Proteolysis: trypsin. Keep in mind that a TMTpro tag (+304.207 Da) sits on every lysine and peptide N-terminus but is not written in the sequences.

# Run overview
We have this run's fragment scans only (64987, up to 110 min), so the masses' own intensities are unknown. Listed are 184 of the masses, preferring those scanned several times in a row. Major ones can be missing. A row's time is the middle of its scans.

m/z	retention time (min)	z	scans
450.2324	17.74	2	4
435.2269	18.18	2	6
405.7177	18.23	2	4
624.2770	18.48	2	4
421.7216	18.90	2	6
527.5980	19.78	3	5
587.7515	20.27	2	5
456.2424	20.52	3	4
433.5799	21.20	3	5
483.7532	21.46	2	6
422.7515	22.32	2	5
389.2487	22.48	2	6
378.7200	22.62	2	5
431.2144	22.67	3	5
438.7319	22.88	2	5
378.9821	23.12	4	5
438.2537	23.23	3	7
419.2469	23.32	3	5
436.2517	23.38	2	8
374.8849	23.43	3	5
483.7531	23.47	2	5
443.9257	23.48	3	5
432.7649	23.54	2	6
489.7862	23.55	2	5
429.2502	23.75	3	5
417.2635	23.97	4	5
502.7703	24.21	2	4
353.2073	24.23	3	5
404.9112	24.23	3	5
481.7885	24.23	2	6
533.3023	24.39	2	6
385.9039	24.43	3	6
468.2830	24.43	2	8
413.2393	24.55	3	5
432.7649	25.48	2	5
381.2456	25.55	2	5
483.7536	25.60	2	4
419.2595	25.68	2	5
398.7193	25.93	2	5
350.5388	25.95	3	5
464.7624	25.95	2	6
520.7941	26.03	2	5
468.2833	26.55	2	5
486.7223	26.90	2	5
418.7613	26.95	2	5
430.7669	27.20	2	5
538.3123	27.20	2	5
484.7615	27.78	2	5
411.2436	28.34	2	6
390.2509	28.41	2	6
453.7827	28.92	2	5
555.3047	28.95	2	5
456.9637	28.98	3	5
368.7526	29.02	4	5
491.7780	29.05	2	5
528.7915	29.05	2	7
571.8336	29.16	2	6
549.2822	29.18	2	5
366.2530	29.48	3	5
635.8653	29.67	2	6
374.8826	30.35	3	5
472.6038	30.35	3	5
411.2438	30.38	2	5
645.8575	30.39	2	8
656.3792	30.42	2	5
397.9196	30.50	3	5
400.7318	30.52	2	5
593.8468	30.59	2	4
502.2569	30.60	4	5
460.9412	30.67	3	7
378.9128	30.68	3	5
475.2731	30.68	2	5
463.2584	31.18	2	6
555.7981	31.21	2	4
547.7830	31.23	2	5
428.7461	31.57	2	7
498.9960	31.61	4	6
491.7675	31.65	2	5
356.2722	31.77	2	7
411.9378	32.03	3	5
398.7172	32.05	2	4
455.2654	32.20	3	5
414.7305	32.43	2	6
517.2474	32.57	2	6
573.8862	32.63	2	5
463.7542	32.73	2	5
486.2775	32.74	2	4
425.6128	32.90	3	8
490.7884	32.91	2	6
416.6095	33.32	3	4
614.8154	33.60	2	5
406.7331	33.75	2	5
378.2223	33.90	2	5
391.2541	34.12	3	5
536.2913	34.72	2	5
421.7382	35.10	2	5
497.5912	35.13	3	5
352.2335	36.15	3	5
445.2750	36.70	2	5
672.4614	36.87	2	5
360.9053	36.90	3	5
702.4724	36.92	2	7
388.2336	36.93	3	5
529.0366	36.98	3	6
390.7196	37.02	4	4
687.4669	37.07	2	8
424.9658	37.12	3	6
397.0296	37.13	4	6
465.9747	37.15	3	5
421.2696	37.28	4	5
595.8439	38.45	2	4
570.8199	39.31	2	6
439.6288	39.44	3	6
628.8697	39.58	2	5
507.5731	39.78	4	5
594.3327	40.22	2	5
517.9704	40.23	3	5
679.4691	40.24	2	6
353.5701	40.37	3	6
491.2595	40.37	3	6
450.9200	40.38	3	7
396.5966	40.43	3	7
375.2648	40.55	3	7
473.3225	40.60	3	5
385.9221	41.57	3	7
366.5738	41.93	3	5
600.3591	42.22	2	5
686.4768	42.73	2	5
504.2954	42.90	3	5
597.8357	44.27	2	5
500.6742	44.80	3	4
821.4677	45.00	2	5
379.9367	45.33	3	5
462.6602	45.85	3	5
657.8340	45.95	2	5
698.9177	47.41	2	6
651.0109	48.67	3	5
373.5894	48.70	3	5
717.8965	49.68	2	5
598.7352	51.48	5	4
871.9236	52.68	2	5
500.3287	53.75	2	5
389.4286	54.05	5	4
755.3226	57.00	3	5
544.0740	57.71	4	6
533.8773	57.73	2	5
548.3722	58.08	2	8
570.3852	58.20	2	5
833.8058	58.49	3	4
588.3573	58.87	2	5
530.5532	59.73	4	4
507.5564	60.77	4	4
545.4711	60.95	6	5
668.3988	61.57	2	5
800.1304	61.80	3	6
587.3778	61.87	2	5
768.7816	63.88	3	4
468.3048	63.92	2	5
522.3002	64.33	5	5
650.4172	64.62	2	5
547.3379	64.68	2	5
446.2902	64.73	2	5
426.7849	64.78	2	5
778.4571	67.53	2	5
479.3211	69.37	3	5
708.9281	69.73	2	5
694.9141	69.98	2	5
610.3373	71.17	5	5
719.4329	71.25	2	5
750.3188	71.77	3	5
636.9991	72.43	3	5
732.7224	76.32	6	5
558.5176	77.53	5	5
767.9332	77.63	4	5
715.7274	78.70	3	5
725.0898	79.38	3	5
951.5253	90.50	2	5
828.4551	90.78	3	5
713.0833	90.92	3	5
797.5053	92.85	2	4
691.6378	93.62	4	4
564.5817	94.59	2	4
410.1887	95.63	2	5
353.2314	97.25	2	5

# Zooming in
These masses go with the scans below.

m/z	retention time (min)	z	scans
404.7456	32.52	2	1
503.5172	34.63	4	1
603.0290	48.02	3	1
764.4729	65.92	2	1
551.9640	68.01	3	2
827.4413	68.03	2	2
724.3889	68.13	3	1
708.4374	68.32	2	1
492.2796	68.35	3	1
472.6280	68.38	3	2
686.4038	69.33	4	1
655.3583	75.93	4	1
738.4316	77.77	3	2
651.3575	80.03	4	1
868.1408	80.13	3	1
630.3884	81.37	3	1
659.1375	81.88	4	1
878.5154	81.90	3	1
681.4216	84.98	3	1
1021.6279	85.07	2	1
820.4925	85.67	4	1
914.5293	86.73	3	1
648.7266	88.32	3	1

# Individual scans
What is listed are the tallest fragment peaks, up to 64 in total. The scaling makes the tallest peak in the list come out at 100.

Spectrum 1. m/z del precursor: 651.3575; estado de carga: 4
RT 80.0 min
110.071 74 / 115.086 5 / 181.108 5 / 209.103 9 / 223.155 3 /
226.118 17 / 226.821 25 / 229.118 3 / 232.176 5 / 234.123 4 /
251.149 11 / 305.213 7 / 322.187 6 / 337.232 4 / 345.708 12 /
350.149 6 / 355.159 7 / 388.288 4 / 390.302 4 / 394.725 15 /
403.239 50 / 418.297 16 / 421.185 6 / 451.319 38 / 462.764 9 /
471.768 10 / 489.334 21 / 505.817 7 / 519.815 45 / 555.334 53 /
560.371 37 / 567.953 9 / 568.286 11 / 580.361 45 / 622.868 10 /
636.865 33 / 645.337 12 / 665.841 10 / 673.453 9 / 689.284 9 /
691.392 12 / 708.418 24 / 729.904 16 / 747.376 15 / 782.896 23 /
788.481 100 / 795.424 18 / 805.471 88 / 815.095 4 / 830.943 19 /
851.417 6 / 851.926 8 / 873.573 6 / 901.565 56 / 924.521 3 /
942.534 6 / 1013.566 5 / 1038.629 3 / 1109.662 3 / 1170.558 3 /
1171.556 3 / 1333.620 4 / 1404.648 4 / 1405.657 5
Fragment matches:
451.319,y1
580.361,y2
708.418,y3
805.471,y4
403.239,y4²⁺
942.534,y5
471.768,y5²⁺
1013.566,y6
665.841,y8²⁺
747.376,y9²⁺
782.896,y10²⁺
567.953,y11³⁺
418.297,b1
489.334,b2
560.371,b3
673.453,b4
788.481,b5
901.565,b6
1038.629,b7
519.815,b7²⁺
1109.662,b8
555.334,b8²⁺
636.865,b9²⁺
729.904,b10²⁺
795.424,b11²⁺
830.943,b12²⁺
691.392,y3-NH3
345.708,y3-H2O²⁺
394.725,y4-NH3²⁺
924.521,y5-H2O
462.764,y5-H2O²⁺
390.302,a1
873.573,a6
181.108,internal HA-CO
209.103,internal HA
223.155,internal LH-CO
226.118,internal PQ
229.118,internal LD
251.149,internal LH
322.187,internal LHA
350.149,internal YW
355.159,internal PQE
421.185,internal AYW
110.071,H immonium
305.213,tag ion
568.286,y11³⁺ isotope
Shortlist:
  LAALDLHAYWMAHPQEK (very strong)

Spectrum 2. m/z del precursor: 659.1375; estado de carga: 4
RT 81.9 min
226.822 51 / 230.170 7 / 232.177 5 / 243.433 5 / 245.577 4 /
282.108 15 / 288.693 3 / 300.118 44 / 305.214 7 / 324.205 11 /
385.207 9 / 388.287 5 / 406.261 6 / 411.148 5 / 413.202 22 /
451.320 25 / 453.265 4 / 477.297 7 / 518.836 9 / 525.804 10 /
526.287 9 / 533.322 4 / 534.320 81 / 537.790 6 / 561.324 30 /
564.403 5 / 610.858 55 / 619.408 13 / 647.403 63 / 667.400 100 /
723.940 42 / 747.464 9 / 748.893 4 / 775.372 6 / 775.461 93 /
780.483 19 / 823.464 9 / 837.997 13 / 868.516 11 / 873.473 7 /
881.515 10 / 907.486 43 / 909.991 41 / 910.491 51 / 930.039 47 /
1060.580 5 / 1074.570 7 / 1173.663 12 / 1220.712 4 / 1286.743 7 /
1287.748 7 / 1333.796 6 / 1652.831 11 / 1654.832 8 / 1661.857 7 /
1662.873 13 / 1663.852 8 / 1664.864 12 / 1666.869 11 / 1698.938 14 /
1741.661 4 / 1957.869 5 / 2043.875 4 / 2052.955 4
Fragment matches:
451.320,y1
823.464,y5
525.804,y7²⁺
561.324,y8²⁺
1220.712,y9
610.858,y9²⁺
1333.796,y10
667.400,y10²⁺
723.940,y11²⁺
780.483,y12²⁺
837.997,y13²⁺
881.515,y14²⁺
930.039,y15²⁺
406.261,b1
477.297,b2
534.320,b3
647.403,b4
775.461,b5
1074.570,b8
619.408,a4
747.464,a5
282.108,internal PSD-H2O
300.118,internal PSD
413.202,internal PSDL
526.287,internal PSDLI
305.214,tag ion
Shortlist:
  TAGLQPSDLIIVAARPSMGK (very strong)

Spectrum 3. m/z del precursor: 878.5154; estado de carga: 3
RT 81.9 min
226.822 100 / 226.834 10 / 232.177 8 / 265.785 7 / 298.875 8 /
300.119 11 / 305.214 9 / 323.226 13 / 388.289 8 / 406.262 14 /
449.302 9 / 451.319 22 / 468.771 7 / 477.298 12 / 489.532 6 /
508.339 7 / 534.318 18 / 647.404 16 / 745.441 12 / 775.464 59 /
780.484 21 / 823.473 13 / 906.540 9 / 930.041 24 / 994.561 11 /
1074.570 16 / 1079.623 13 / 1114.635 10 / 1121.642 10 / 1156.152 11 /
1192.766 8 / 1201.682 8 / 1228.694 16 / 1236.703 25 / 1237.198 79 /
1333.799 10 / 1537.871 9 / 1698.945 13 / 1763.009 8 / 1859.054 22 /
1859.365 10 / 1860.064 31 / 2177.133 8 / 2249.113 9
Same neutral mass as scan 2, in a different charge state and at about the same time. The peaks in common include that scan's b4, b5, b8, y1, y5, y10, y12²⁺ and y15²⁺.
Fragment matches:
451.319,y1
508.339,y2
823.473,y5
1121.642,y8
1333.799,y10
780.484,y12²⁺
1859.054,y15
930.041,y15²⁺
1114.635,y19²⁺
406.262,b1
477.298,b2
534.318,b3
647.404,b4
775.464,b5
1074.570,b8
449.302,a2
300.119,internal PSD
305.214,tag ion
1860.064,y15 isotope
Shortlist:
  TAGLQPSDLIIVAARPSMGK (very strong)

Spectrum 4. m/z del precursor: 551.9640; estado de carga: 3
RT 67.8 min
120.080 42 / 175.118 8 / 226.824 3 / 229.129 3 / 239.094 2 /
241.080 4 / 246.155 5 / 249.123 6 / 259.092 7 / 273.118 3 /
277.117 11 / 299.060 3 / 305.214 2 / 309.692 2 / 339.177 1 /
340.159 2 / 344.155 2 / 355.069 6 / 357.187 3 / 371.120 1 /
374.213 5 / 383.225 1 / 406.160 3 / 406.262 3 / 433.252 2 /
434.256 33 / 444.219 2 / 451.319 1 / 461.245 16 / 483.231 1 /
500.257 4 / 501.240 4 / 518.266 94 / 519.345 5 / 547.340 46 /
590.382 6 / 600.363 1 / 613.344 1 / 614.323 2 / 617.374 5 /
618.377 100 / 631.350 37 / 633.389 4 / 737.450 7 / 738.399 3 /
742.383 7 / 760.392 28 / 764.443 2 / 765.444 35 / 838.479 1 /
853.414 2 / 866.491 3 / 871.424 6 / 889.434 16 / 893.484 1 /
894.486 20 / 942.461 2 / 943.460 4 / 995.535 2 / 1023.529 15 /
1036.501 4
Fragment matches:
175.118,y1
246.155,y2
374.213,y3
461.245,y4
518.266,y5
631.350,y6
760.392,y7
889.434,y8
1036.501,y9
434.256,b1
547.340,b2
618.377,b3
765.444,b4
894.486,b5
1023.529,b6
229.129,y2-NH3
357.187,y3-NH3
444.219,y4-NH3
500.257,y5-H2O
501.240,y5-NH3
613.344,y6-H2O
614.323,y6-NH3
742.383,y7-H2O
871.424,y8-H2O
600.363,b3-H2O
406.262,a1
519.345,a2
590.382,a3
737.450,a4
866.491,a5
995.535,a6
241.080,internal EE-H2O
249.123,internal FE-CO
259.092,internal EE
273.118,internal GSQ
277.117,internal FE
344.155,internal GSQA
406.160,internal FEE
120.080,F immonium
305.214,tag ion
Shortlist:
  EIAFEELGSQAR (very strong)

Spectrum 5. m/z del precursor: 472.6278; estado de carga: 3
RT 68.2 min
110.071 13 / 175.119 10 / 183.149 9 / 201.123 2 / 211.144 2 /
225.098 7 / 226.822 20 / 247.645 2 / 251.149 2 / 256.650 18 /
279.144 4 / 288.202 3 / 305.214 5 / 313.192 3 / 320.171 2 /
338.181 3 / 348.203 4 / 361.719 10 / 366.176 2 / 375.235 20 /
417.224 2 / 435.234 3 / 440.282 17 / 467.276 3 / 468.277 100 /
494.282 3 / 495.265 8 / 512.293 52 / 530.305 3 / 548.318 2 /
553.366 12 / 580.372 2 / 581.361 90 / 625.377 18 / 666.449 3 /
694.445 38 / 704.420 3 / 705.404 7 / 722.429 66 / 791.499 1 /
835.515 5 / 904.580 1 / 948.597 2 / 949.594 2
Fragment matches:
175.119,y1
288.202,y2
375.235,y3
512.293,y4
256.650,y4²⁺
625.377,y5
313.192,y5²⁺
722.429,y6
361.719,y6²⁺
835.515,y7
948.597,y8
468.277,b1
581.361,b2
694.445,b3
791.499,b4
904.580,b5
494.282,y4-H2O
495.265,y4-NH3
247.645,y4-H2O²⁺
704.420,y6-H2O
705.404,y6-NH3
440.282,a1
553.366,a2
666.449,a3
183.149,internal LP-CO
201.123,internal SI
211.144,internal LP
225.098,internal HS
251.149,internal IH
320.171,internal IHS-H2O
338.181,internal IHS
348.203,internal PIH
435.234,internal PIHS
548.318,internal PIHSI
110.071,H immonium
305.214,tag ion
949.594,y8 isotope
Shortlist:
  YILPIHSIR (very strong)

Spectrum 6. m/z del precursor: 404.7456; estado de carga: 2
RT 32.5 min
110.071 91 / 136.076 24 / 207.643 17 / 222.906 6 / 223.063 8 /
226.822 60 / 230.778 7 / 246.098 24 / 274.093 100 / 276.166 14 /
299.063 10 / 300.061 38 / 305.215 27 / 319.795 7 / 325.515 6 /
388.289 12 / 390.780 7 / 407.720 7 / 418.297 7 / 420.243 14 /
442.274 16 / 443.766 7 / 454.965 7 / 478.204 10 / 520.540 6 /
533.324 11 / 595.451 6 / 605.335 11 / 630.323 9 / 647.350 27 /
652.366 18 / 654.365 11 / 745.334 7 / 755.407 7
Fragment matches: no assignments
Shortlist: not identified

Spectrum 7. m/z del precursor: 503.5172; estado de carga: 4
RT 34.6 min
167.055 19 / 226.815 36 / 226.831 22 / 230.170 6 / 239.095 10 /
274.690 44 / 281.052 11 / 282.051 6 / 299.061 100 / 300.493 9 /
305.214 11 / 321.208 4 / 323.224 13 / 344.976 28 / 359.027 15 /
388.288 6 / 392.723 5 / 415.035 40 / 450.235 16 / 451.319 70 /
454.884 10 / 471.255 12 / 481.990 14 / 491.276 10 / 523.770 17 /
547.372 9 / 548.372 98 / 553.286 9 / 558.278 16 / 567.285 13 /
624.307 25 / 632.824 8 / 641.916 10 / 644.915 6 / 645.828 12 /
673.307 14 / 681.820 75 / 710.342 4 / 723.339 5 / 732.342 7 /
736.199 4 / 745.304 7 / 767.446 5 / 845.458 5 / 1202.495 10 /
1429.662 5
Fragment matches:
451.319,y1
548.372,y2
274.690,y2²⁺
491.276,b2
392.723,b4²⁺
450.235,b5²⁺
300.493,b5³⁺
523.770,b6²⁺
567.285,b7²⁺
624.307,b8²⁺
681.820,b9²⁺
454.884,b9³⁺
732.342,b10²⁺
558.278,b7-H2O²⁺
673.307,b9-NH3²⁺
723.339,b10-H2O²⁺
305.214,tag ion
Shortlist:
  GEHRDFSNDTPK (very strong)

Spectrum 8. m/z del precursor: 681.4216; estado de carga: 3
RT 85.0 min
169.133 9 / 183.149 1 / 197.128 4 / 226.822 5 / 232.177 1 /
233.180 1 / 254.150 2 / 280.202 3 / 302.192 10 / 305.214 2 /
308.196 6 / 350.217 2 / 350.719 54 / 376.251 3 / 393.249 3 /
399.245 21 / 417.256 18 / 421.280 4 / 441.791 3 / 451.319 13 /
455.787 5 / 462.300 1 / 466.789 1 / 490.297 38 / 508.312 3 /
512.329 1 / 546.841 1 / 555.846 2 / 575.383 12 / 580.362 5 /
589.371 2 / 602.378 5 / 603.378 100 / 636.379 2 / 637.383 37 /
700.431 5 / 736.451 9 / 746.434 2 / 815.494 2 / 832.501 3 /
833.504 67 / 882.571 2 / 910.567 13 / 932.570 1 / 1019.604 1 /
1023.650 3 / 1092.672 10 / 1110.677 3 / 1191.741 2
Fragment matches:
451.319,y1
580.362,y2
637.383,y3
736.451,y4
833.504,y5
417.256,y5²⁺
932.570,y6
466.789,y6²⁺
1019.604,y7
376.251,b1
490.297,b2
603.378,b3
700.431,b4
910.567,b6
1023.650,b7
1110.677,b8
815.494,y5-H2O
1092.672,b8-H2O
1191.741,b9-H2O
462.300,a2
575.383,a3
882.571,a6
169.133,internal VP-CO
197.128,internal VP
254.150,internal PVG
308.196,internal LPP
421.280,internal LPPL
508.312,internal PPLLS
305.214,tag ion
Shortlist:
  ANLPPLLSVPVGEK (very strong)

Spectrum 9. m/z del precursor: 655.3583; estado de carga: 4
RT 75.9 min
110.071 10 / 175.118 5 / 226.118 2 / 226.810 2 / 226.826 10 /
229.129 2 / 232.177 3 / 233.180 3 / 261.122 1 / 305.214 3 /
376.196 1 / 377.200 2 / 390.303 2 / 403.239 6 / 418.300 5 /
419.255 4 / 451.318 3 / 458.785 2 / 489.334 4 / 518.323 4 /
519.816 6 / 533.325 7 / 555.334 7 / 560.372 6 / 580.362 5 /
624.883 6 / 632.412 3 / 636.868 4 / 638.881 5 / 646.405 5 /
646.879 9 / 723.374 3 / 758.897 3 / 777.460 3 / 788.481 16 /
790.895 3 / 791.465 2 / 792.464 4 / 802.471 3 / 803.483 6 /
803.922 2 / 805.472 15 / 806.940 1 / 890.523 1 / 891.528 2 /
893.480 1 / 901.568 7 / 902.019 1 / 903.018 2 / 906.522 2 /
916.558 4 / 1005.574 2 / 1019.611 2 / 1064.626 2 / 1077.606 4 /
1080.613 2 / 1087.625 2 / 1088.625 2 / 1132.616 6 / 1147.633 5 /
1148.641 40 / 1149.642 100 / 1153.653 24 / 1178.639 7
Relative to scan 1, the neutral mass is about 16.00 Da heavier. The peaks in common include scan 1's b6, b7²⁺, b8²⁺, b9²⁺, y1, y2, y4 and y4²⁺. Moved by the same mass, divided by the ion's charge: scan 1's y10²⁺ to 790.895.
Fragment matches:
451.318,y1
580.362,y2
805.472,y4
403.239,y4²⁺
790.895,y10²⁺
418.300,b1
489.334,b2
560.372,b3
788.481,b5
901.568,b6
519.816,b7²⁺
555.334,b8²⁺
636.868,b9²⁺
723.374,b16³⁺
758.897,y10-CH4SO²⁺
390.303,a1
110.071,H immonium
305.214,tag ion
Shortlist:
  LAALDLHAYWM[+15.9949]AHPQEK (very strong)

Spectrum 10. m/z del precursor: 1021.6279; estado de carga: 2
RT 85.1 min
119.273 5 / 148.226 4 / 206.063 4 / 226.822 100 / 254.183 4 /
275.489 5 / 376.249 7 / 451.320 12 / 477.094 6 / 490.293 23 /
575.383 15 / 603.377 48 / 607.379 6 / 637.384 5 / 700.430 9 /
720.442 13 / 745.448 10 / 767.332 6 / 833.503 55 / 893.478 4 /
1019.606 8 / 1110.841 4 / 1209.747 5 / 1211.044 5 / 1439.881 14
The same neutral mass as scan 8, at another charge and at about the same time. Recurring here: that scan's b1, b2, b3, b4, y1, y3, y5 and y7.
Fragment matches:
451.320,y1
637.384,y3
833.503,y5
1019.606,y7
1439.881,y11
720.442,y11²⁺
376.249,b1
490.293,b2
603.377,b3
700.430,b4
1209.747,b9
575.383,a3
607.379,internal PPLLSV
Shortlist:
  ANLPPLLSVPVGEK (very strong)

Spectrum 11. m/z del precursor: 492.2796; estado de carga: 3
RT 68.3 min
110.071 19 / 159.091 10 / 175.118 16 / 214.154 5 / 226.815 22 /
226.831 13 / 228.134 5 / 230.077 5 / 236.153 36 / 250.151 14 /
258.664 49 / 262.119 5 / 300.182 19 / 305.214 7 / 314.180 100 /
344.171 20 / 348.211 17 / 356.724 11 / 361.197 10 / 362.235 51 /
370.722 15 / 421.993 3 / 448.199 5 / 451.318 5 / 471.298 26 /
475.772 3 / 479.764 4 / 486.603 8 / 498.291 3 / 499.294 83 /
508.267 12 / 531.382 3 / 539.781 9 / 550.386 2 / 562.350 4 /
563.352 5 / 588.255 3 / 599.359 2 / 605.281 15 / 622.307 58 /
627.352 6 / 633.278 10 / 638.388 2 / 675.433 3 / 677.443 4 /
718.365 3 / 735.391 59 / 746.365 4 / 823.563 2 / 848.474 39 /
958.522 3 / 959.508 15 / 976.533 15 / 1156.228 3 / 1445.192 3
Fragment matches:
175.118,y1
361.197,y2
508.267,y3
622.307,y4
735.391,y5
848.474,y6
976.533,y7
362.235,b1
499.294,b2
250.151,b2²⁺
627.352,b3
314.180,b3²⁺
370.722,b4²⁺
344.171,y2-NH3
605.281,y4-NH3
718.365,y5-NH3
959.508,y7-NH3
475.772,b6-NH3²⁺
471.298,a2
599.359,a3
486.603,precursor-NH3³⁺
228.134,internal IN
262.119,internal NF
448.199,internal NFW
110.071,H immonium
159.091,W immonium
305.214,tag ion
Shortlist:
  GHQLINFWR (very strong)

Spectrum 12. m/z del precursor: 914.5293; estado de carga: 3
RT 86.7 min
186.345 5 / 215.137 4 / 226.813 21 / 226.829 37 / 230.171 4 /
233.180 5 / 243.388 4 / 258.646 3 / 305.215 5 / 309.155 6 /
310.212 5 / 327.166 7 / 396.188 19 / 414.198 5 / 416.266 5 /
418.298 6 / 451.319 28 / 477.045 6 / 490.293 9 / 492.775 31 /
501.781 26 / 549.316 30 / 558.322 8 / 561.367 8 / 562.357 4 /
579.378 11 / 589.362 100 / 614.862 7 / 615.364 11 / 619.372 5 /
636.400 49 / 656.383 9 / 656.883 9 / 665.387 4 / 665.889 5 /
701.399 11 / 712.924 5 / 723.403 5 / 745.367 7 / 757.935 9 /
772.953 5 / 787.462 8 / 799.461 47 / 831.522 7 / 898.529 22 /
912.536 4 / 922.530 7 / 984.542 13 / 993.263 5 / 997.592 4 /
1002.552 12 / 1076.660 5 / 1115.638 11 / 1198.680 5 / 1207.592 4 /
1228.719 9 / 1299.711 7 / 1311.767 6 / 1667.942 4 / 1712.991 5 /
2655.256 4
Fragment matches:
451.319,y1
579.378,y2
636.400,y3
799.461,y4
898.529,y5
997.592,y6
1198.680,y8
1299.711,y9
490.293,b2
589.362,b3
787.462,b5
1002.552,b7
1115.638,b8
1228.719,b9
619.372,y3-NH3
984.542,b7-H2O
1311.767,b10-H2O
561.367,a3
215.137,internal LT
309.155,internal PTQ-H2O
327.166,internal PTQ
414.198,internal PTQS
305.215,tag ion
Shortlist:
  NAVPTQSILTITSNVVYGQK (very strong)

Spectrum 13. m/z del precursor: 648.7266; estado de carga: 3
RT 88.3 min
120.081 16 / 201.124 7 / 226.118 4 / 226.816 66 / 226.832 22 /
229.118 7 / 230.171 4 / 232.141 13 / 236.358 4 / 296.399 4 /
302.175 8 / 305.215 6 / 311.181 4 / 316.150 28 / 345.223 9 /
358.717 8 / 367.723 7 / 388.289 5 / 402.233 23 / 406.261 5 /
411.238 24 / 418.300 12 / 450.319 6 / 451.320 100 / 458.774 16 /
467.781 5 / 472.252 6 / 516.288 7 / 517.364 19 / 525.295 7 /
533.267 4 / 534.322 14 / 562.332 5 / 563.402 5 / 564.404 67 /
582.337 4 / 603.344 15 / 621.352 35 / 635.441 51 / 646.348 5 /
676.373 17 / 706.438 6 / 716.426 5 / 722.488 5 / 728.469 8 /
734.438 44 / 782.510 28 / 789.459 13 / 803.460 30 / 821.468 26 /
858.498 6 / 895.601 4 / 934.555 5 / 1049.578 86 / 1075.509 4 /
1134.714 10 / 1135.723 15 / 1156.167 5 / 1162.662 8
Fragment matches:
451.320,y1
564.404,y2
635.441,y3
782.510,y4
895.601,y5
406.261,b1
534.322,b2
621.352,b3
734.438,b4
821.468,b5
934.555,b6
1049.578,b7
1162.662,b8
603.344,b3-H2O
716.426,b4-H2O
803.460,b5-H2O
706.438,a4
201.124,internal SL
229.118,internal ID
316.150,internal SID
120.081,F immonium
305.215,tag ion
Shortlist:
  TQSLSIDIFAIK (very strong)

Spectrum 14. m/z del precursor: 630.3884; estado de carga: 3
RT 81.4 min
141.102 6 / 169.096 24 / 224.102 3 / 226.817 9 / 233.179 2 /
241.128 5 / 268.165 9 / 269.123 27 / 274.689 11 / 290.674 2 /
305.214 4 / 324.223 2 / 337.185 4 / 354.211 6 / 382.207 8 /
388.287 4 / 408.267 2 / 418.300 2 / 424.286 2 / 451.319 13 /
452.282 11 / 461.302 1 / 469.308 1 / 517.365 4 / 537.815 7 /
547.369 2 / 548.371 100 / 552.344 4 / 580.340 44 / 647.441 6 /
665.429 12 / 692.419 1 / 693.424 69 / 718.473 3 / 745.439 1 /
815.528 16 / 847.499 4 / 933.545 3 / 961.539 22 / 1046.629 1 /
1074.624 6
Fragment matches:
451.319,y1
548.371,y2
274.689,y2²⁺
647.441,y3
324.223,y3²⁺
718.473,y4
815.528,y5
408.267,y5²⁺
452.282,b1
580.340,b2
693.424,b3
847.499,b5
961.539,b6
1074.624,b7
424.286,a1
552.344,a2
665.429,a3
933.545,a6
1046.629,a7
141.102,internal PA-CO
169.096,internal PA
268.165,internal IPG
269.123,internal PGN
382.207,internal IPGN
305.214,tag ion
Shortlist:
  FQIPGNIPAVPK (very strong)

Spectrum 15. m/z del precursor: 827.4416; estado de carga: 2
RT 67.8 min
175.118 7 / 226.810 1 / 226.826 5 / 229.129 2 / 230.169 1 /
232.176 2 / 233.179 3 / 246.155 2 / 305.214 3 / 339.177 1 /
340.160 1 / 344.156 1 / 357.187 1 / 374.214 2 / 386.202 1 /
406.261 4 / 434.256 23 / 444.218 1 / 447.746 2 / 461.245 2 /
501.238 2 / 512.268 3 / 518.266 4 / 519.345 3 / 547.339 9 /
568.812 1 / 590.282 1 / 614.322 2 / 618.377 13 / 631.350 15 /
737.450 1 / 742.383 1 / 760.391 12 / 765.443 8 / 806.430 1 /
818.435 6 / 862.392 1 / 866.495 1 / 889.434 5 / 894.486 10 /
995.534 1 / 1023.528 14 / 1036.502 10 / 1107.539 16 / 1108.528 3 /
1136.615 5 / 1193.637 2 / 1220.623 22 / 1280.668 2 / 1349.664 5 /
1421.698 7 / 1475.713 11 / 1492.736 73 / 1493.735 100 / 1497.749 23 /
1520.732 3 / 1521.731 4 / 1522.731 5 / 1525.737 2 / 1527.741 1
The same neutral mass as scan 4, in a different charge state and at about the same time. The peaks in common include scan 4's y2, y3, y4, y5, y6, y7, y8 and y9.
Fragment matches:
175.118,y1
246.155,y2
374.214,y3
461.245,y4
518.266,y5
631.350,y6
760.391,y7
889.434,y8
1036.502,y9
1107.539,y10
1220.623,y11
434.256,b1
547.339,b2
618.377,b3
765.443,b4
894.486,b5
1023.528,b6
1136.615,b7
1193.637,b8
1280.668,b9
229.129,y2-NH3
357.187,y3-NH3
444.218,y4-NH3
501.238,y5-NH3
614.322,y6-NH3
742.383,y7-H2O
406.261,a1
519.345,a2
737.450,a4
866.495,a5
995.534,a6
818.435,precursor-H2O²⁺
344.156,internal GSQA
386.202,internal LGSQ
305.214,tag ion
Shortlist:
  EIAFEELGSQAR (very strong)

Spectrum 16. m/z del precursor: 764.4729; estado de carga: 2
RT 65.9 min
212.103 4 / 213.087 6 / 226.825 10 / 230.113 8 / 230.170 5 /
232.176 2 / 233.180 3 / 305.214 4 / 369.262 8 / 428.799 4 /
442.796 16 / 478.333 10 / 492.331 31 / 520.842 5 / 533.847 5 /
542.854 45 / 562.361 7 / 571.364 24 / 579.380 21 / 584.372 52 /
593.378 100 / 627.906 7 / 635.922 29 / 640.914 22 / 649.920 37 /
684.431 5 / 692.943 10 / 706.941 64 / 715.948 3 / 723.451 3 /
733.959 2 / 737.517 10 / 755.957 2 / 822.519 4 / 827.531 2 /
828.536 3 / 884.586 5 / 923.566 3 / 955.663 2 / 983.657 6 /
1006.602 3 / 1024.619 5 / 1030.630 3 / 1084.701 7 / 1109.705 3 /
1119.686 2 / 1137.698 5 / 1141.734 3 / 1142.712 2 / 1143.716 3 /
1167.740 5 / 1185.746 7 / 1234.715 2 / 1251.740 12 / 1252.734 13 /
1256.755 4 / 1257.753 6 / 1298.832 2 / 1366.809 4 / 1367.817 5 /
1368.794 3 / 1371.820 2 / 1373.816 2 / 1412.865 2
Fragment matches:
230.113,y2
737.517,b1
884.586,b2
983.657,b3
1084.701,b4
542.854,b4²⁺
1185.746,b5
593.378,b5²⁺
1298.832,b6
649.920,b6²⁺
1412.865,b7
706.941,b7²⁺
212.103,y2-H2O
213.087,y2-NH3
533.847,b4-H2O²⁺
1167.740,b5-H2O
584.372,b5-H2O²⁺
640.914,b6-H2O²⁺
955.663,a3
755.957,precursor-NH3²⁺
305.214,tag ion
Shortlist:
  KFVTTINP (very strong)

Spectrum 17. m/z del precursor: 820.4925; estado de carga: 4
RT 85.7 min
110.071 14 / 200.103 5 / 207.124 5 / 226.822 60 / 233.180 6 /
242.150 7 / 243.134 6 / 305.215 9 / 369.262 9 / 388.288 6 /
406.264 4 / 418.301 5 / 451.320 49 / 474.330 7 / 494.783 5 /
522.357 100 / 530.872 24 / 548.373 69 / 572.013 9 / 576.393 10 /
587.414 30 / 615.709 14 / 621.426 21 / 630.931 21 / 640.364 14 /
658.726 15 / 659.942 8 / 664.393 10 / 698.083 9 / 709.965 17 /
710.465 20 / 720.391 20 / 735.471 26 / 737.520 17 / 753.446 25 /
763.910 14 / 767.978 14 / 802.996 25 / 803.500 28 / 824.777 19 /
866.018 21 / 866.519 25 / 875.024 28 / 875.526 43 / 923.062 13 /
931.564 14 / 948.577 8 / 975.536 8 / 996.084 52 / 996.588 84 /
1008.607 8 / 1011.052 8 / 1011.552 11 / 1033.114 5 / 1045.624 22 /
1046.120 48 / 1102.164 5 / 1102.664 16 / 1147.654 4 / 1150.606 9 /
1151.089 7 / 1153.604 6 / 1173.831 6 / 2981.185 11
Fragment matches:
451.320,y1
522.357,y2
621.426,y3
735.471,y4
948.577,y7
737.520,b1
369.262,b1²⁺
474.330,b3²⁺
530.872,b4²⁺
1173.831,b5
587.414,b5²⁺
630.931,b6²⁺
709.965,b8²⁺
802.996,b10²⁺
875.024,b12²⁺
931.564,b13²⁺
996.084,b14²⁺
1045.624,b15²⁺
1102.164,b16²⁺
866.018,b12-H2O²⁺
866.519,b12-NH3²⁺
200.103,internal QA
242.150,internal IQ
243.134,internal LE
305.215,tag ion
710.465,b8²⁺ isotope
803.500,b10²⁺ isotope
875.526,b12²⁺ isotope
996.588,b14²⁺ isotope
1046.120,b15²⁺ isotope
Shortlist:
  KPLIISGTN[+0.9840]AGSLEVIQAAANVAK (strong)

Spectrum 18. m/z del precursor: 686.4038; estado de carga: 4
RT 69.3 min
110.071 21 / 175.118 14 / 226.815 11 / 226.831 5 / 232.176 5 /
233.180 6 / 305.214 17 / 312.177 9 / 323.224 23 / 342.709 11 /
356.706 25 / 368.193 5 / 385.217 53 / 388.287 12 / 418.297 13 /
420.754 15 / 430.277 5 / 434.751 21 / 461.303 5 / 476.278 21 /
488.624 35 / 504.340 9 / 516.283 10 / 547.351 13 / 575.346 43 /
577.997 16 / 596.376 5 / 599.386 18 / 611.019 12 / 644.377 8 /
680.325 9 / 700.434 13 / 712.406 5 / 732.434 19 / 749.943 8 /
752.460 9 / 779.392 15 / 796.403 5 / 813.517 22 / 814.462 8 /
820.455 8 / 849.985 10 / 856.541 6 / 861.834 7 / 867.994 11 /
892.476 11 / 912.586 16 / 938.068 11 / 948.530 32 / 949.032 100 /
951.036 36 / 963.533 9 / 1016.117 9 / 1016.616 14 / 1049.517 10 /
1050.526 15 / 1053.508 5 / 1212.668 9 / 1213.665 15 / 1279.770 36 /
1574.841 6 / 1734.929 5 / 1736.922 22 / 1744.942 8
Fragment matches:
175.118,y1
599.386,y5
700.434,y6
813.517,y7
912.586,y8
1279.770,y12
856.541,y13²⁺
938.068,y14²⁺
1016.117,y16²⁺
476.278,b2
575.346,b3
712.406,b4
356.706,b4²⁺
385.217,b5²⁺
434.751,b6²⁺
516.283,b7²⁺
732.434,b8²⁺
488.624,b8³⁺
577.997,b11³⁺
611.019,b12³⁺
547.351,a3
368.193,internal PGNV
596.376,internal YK
752.460,internal GVYK
110.071,H immonium
305.214,tag ion
1016.616,y16²⁺ isotope
Shortlist:
  GNVHGVYKPGNVVLTPTILR (strong)

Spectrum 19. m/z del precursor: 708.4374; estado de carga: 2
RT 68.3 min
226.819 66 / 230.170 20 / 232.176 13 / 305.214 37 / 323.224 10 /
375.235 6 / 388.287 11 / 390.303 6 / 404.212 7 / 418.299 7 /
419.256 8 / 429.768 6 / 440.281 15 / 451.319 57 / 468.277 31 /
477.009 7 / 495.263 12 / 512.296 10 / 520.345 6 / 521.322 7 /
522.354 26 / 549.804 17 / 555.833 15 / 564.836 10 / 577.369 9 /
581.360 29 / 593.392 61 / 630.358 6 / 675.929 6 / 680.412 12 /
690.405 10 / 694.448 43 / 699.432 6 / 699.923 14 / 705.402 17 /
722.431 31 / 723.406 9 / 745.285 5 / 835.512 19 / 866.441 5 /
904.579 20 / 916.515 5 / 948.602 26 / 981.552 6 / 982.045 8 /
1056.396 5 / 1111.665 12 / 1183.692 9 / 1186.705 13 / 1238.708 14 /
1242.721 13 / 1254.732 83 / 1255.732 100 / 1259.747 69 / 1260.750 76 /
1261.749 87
The same neutral mass as scan 5, at another charge and at about the same time. The peaks in common include that scan's b2, b3, b5, y3, y4, y6, y7 and y8.
Fragment matches:
375.235,y3
512.296,y4
722.431,y6
835.512,y7
948.602,y8
468.277,b1
581.360,b2
694.448,b3
904.579,b5
521.322,b6²⁺
564.836,b7²⁺
495.263,y4-NH3
705.402,y6-NH3
555.833,b7-H2O²⁺
440.281,a1
699.432,precursor-H2O²⁺
699.923,precursor-NH3²⁺
305.214,tag ion
Shortlist:
  YILPIHSIR (very strong)

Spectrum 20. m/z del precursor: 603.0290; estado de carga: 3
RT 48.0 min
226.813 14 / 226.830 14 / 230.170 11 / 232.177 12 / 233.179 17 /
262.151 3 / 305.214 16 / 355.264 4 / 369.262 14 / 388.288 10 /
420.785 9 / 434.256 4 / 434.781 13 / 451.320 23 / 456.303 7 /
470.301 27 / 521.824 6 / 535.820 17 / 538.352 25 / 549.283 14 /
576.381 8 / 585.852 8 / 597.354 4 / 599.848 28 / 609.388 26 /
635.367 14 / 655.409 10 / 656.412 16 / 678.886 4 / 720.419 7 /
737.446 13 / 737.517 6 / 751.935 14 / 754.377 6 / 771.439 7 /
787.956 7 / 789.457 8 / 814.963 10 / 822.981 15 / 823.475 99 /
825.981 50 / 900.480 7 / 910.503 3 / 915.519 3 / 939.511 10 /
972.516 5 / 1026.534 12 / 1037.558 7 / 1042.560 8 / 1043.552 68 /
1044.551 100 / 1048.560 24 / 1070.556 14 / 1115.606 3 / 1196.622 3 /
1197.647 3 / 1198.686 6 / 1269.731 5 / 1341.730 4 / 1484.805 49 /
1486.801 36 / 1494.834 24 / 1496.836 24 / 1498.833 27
Fragment matches:
451.320,y1
538.352,y2
609.388,y3
737.446,y4
1070.556,y7
737.517,b1
369.262,b1²⁺
434.781,b2²⁺
470.301,b3²⁺
535.820,b4²⁺
1198.686,b5
599.848,b5²⁺
1269.731,b6
635.367,b6²⁺
678.886,b7²⁺
720.419,y4-NH3
597.354,precursor-NH3³⁺
305.214,tag ion
Shortlist:
  KMAMQASK (very strong)

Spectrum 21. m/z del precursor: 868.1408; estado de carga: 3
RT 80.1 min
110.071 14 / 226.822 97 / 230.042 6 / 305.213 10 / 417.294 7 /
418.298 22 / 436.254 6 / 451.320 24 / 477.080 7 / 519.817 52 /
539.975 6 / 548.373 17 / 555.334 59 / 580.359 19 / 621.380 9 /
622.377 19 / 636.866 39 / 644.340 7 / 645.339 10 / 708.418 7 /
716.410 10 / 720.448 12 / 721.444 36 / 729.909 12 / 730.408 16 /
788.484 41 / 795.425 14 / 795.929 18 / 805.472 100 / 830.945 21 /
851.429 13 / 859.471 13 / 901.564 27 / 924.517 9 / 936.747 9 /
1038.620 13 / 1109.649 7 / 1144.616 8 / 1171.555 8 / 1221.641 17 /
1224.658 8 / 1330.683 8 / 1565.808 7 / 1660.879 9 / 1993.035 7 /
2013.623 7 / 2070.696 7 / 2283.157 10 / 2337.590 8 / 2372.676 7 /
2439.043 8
The same neutral mass as scan 1, at another charge and at about the same time. The peaks in common include scan 1's b9²⁺, b10²⁺, b11²⁺, b12²⁺, y1, y2, y3 and y4.
Fragment matches:
451.320,y1
580.359,y2
708.418,y3
805.472,y4
1144.616,y7
1330.683,y8
851.429,y11²⁺
418.298,b1
788.484,b5
901.564,b6
1038.620,b7
519.817,b7²⁺
1109.649,b8
555.334,b8²⁺
636.866,b9²⁺
729.909,b10²⁺
795.425,b11²⁺
1660.879,b12
830.945,b12²⁺
924.517,y5-H2O
110.071,H immonium
305.213,tag ion
730.408,b10²⁺ isotope
795.929,b11²⁺ isotope
Shortlist:
  LAALDLHAYWMAHPQEK (very strong)

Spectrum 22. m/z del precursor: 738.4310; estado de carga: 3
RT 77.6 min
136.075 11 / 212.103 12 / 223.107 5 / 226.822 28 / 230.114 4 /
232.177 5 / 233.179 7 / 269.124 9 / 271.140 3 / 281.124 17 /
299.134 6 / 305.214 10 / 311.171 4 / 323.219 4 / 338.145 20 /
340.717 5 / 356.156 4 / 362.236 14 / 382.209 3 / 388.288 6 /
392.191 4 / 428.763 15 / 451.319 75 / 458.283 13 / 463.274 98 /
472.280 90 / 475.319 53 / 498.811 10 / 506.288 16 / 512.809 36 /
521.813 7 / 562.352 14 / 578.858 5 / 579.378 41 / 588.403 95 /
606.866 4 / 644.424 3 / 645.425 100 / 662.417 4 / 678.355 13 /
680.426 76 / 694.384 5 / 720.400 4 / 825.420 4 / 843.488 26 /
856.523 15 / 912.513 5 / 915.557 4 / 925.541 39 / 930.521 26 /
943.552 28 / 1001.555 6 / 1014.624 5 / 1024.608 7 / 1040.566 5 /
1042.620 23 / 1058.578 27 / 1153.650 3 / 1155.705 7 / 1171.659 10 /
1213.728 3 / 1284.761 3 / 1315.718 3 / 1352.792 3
Fragment matches:
451.319,y1
579.378,y2
680.426,y3
340.717,y3²⁺
843.488,y4
930.521,y5
1001.555,y6
1058.578,y7
1171.659,y8
362.236,b1
475.319,b2
588.403,b3
645.425,b4
856.523,b6
943.552,b7
1042.620,b8
1155.705,b9
562.352,y2-NH3
662.417,y3-H2O
912.513,y5-H2O
1040.566,y7-H2O
1153.650,y8-H2O
925.541,b7-H2O
1024.608,b8-H2O
1352.792,b12-H2O
915.557,a7
1014.624,a8
212.103,internal PN
230.114,internal TQ
269.124,internal GPN
281.124,internal PNS-H2O
299.134,internal PNS
356.156,internal GPNS
382.209,internal LGPN
136.075,Y immonium
305.214,tag ion
Shortlist:
  GILGPNSVLGASYTQK (very strong)

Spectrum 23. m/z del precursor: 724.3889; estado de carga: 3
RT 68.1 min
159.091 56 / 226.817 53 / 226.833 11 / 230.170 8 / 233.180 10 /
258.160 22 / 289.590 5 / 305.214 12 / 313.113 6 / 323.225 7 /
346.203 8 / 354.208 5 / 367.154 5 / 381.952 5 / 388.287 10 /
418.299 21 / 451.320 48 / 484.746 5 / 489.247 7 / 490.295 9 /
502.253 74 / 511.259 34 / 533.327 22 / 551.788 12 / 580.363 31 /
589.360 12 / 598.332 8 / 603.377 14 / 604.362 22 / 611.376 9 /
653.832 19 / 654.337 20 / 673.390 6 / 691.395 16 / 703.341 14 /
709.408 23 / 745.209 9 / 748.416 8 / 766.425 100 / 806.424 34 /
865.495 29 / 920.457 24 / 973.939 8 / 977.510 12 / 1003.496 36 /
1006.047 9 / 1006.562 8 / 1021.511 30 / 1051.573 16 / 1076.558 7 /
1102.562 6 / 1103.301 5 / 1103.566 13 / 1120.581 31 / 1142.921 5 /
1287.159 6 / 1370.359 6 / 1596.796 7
Fragment matches:
451.320,y1
580.363,y2
709.408,y3
766.425,y4
865.495,y5
1051.573,y6
418.299,b1
533.327,b2
604.362,b3
691.395,b4
806.424,b5
920.457,b6
1021.511,b7
1120.581,b8
346.203,y3-H2O²⁺
748.416,y4-H2O
673.390,b4-H2O
1003.496,b7-H2O
1102.562,b8-H2O
159.091,W immonium
305.214,tag ion
Shortlist:
  IDASDNTVWVGEEK (very strong)

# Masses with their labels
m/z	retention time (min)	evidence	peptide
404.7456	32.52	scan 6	unlabelled
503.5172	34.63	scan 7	GEHRDFSNDTPK
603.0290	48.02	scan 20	KMAMQASK
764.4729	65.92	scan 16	KFVTTINP
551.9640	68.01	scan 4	EIAFEELGSQAR
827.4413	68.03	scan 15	EIAFEELGSQAR
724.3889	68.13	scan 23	IDASDNTVWVGEEK
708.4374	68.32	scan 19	YILPIHSIR
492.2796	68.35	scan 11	GHQLINFWR
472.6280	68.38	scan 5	YILPIHSIR
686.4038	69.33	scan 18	GNVHGVYKPGNVVLTPTILR
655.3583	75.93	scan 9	LAALDLHAYWM[+15.9949]AHPQEK
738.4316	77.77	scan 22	GILGPNSVLGASYTQK
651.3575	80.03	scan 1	LAALDLHAYWMAHPQEK
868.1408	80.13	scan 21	LAALDLHAYWMAHPQEK
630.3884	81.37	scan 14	FQIPGNIPAVPK
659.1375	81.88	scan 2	TAGLQPSDLIIVAARPSMGK
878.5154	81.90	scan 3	TAGLQPSDLIIVAARPSMGK
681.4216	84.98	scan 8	ANLPPLLSVPVGEK
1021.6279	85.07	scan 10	ANLPPLLSVPVGEK
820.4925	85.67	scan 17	KPLIISGTN[+0.9840]AGSLEVIQAAANVAK
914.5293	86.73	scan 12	NAVPTQSILTITSNVVYGQK
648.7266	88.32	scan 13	TQSLSIDIFAIK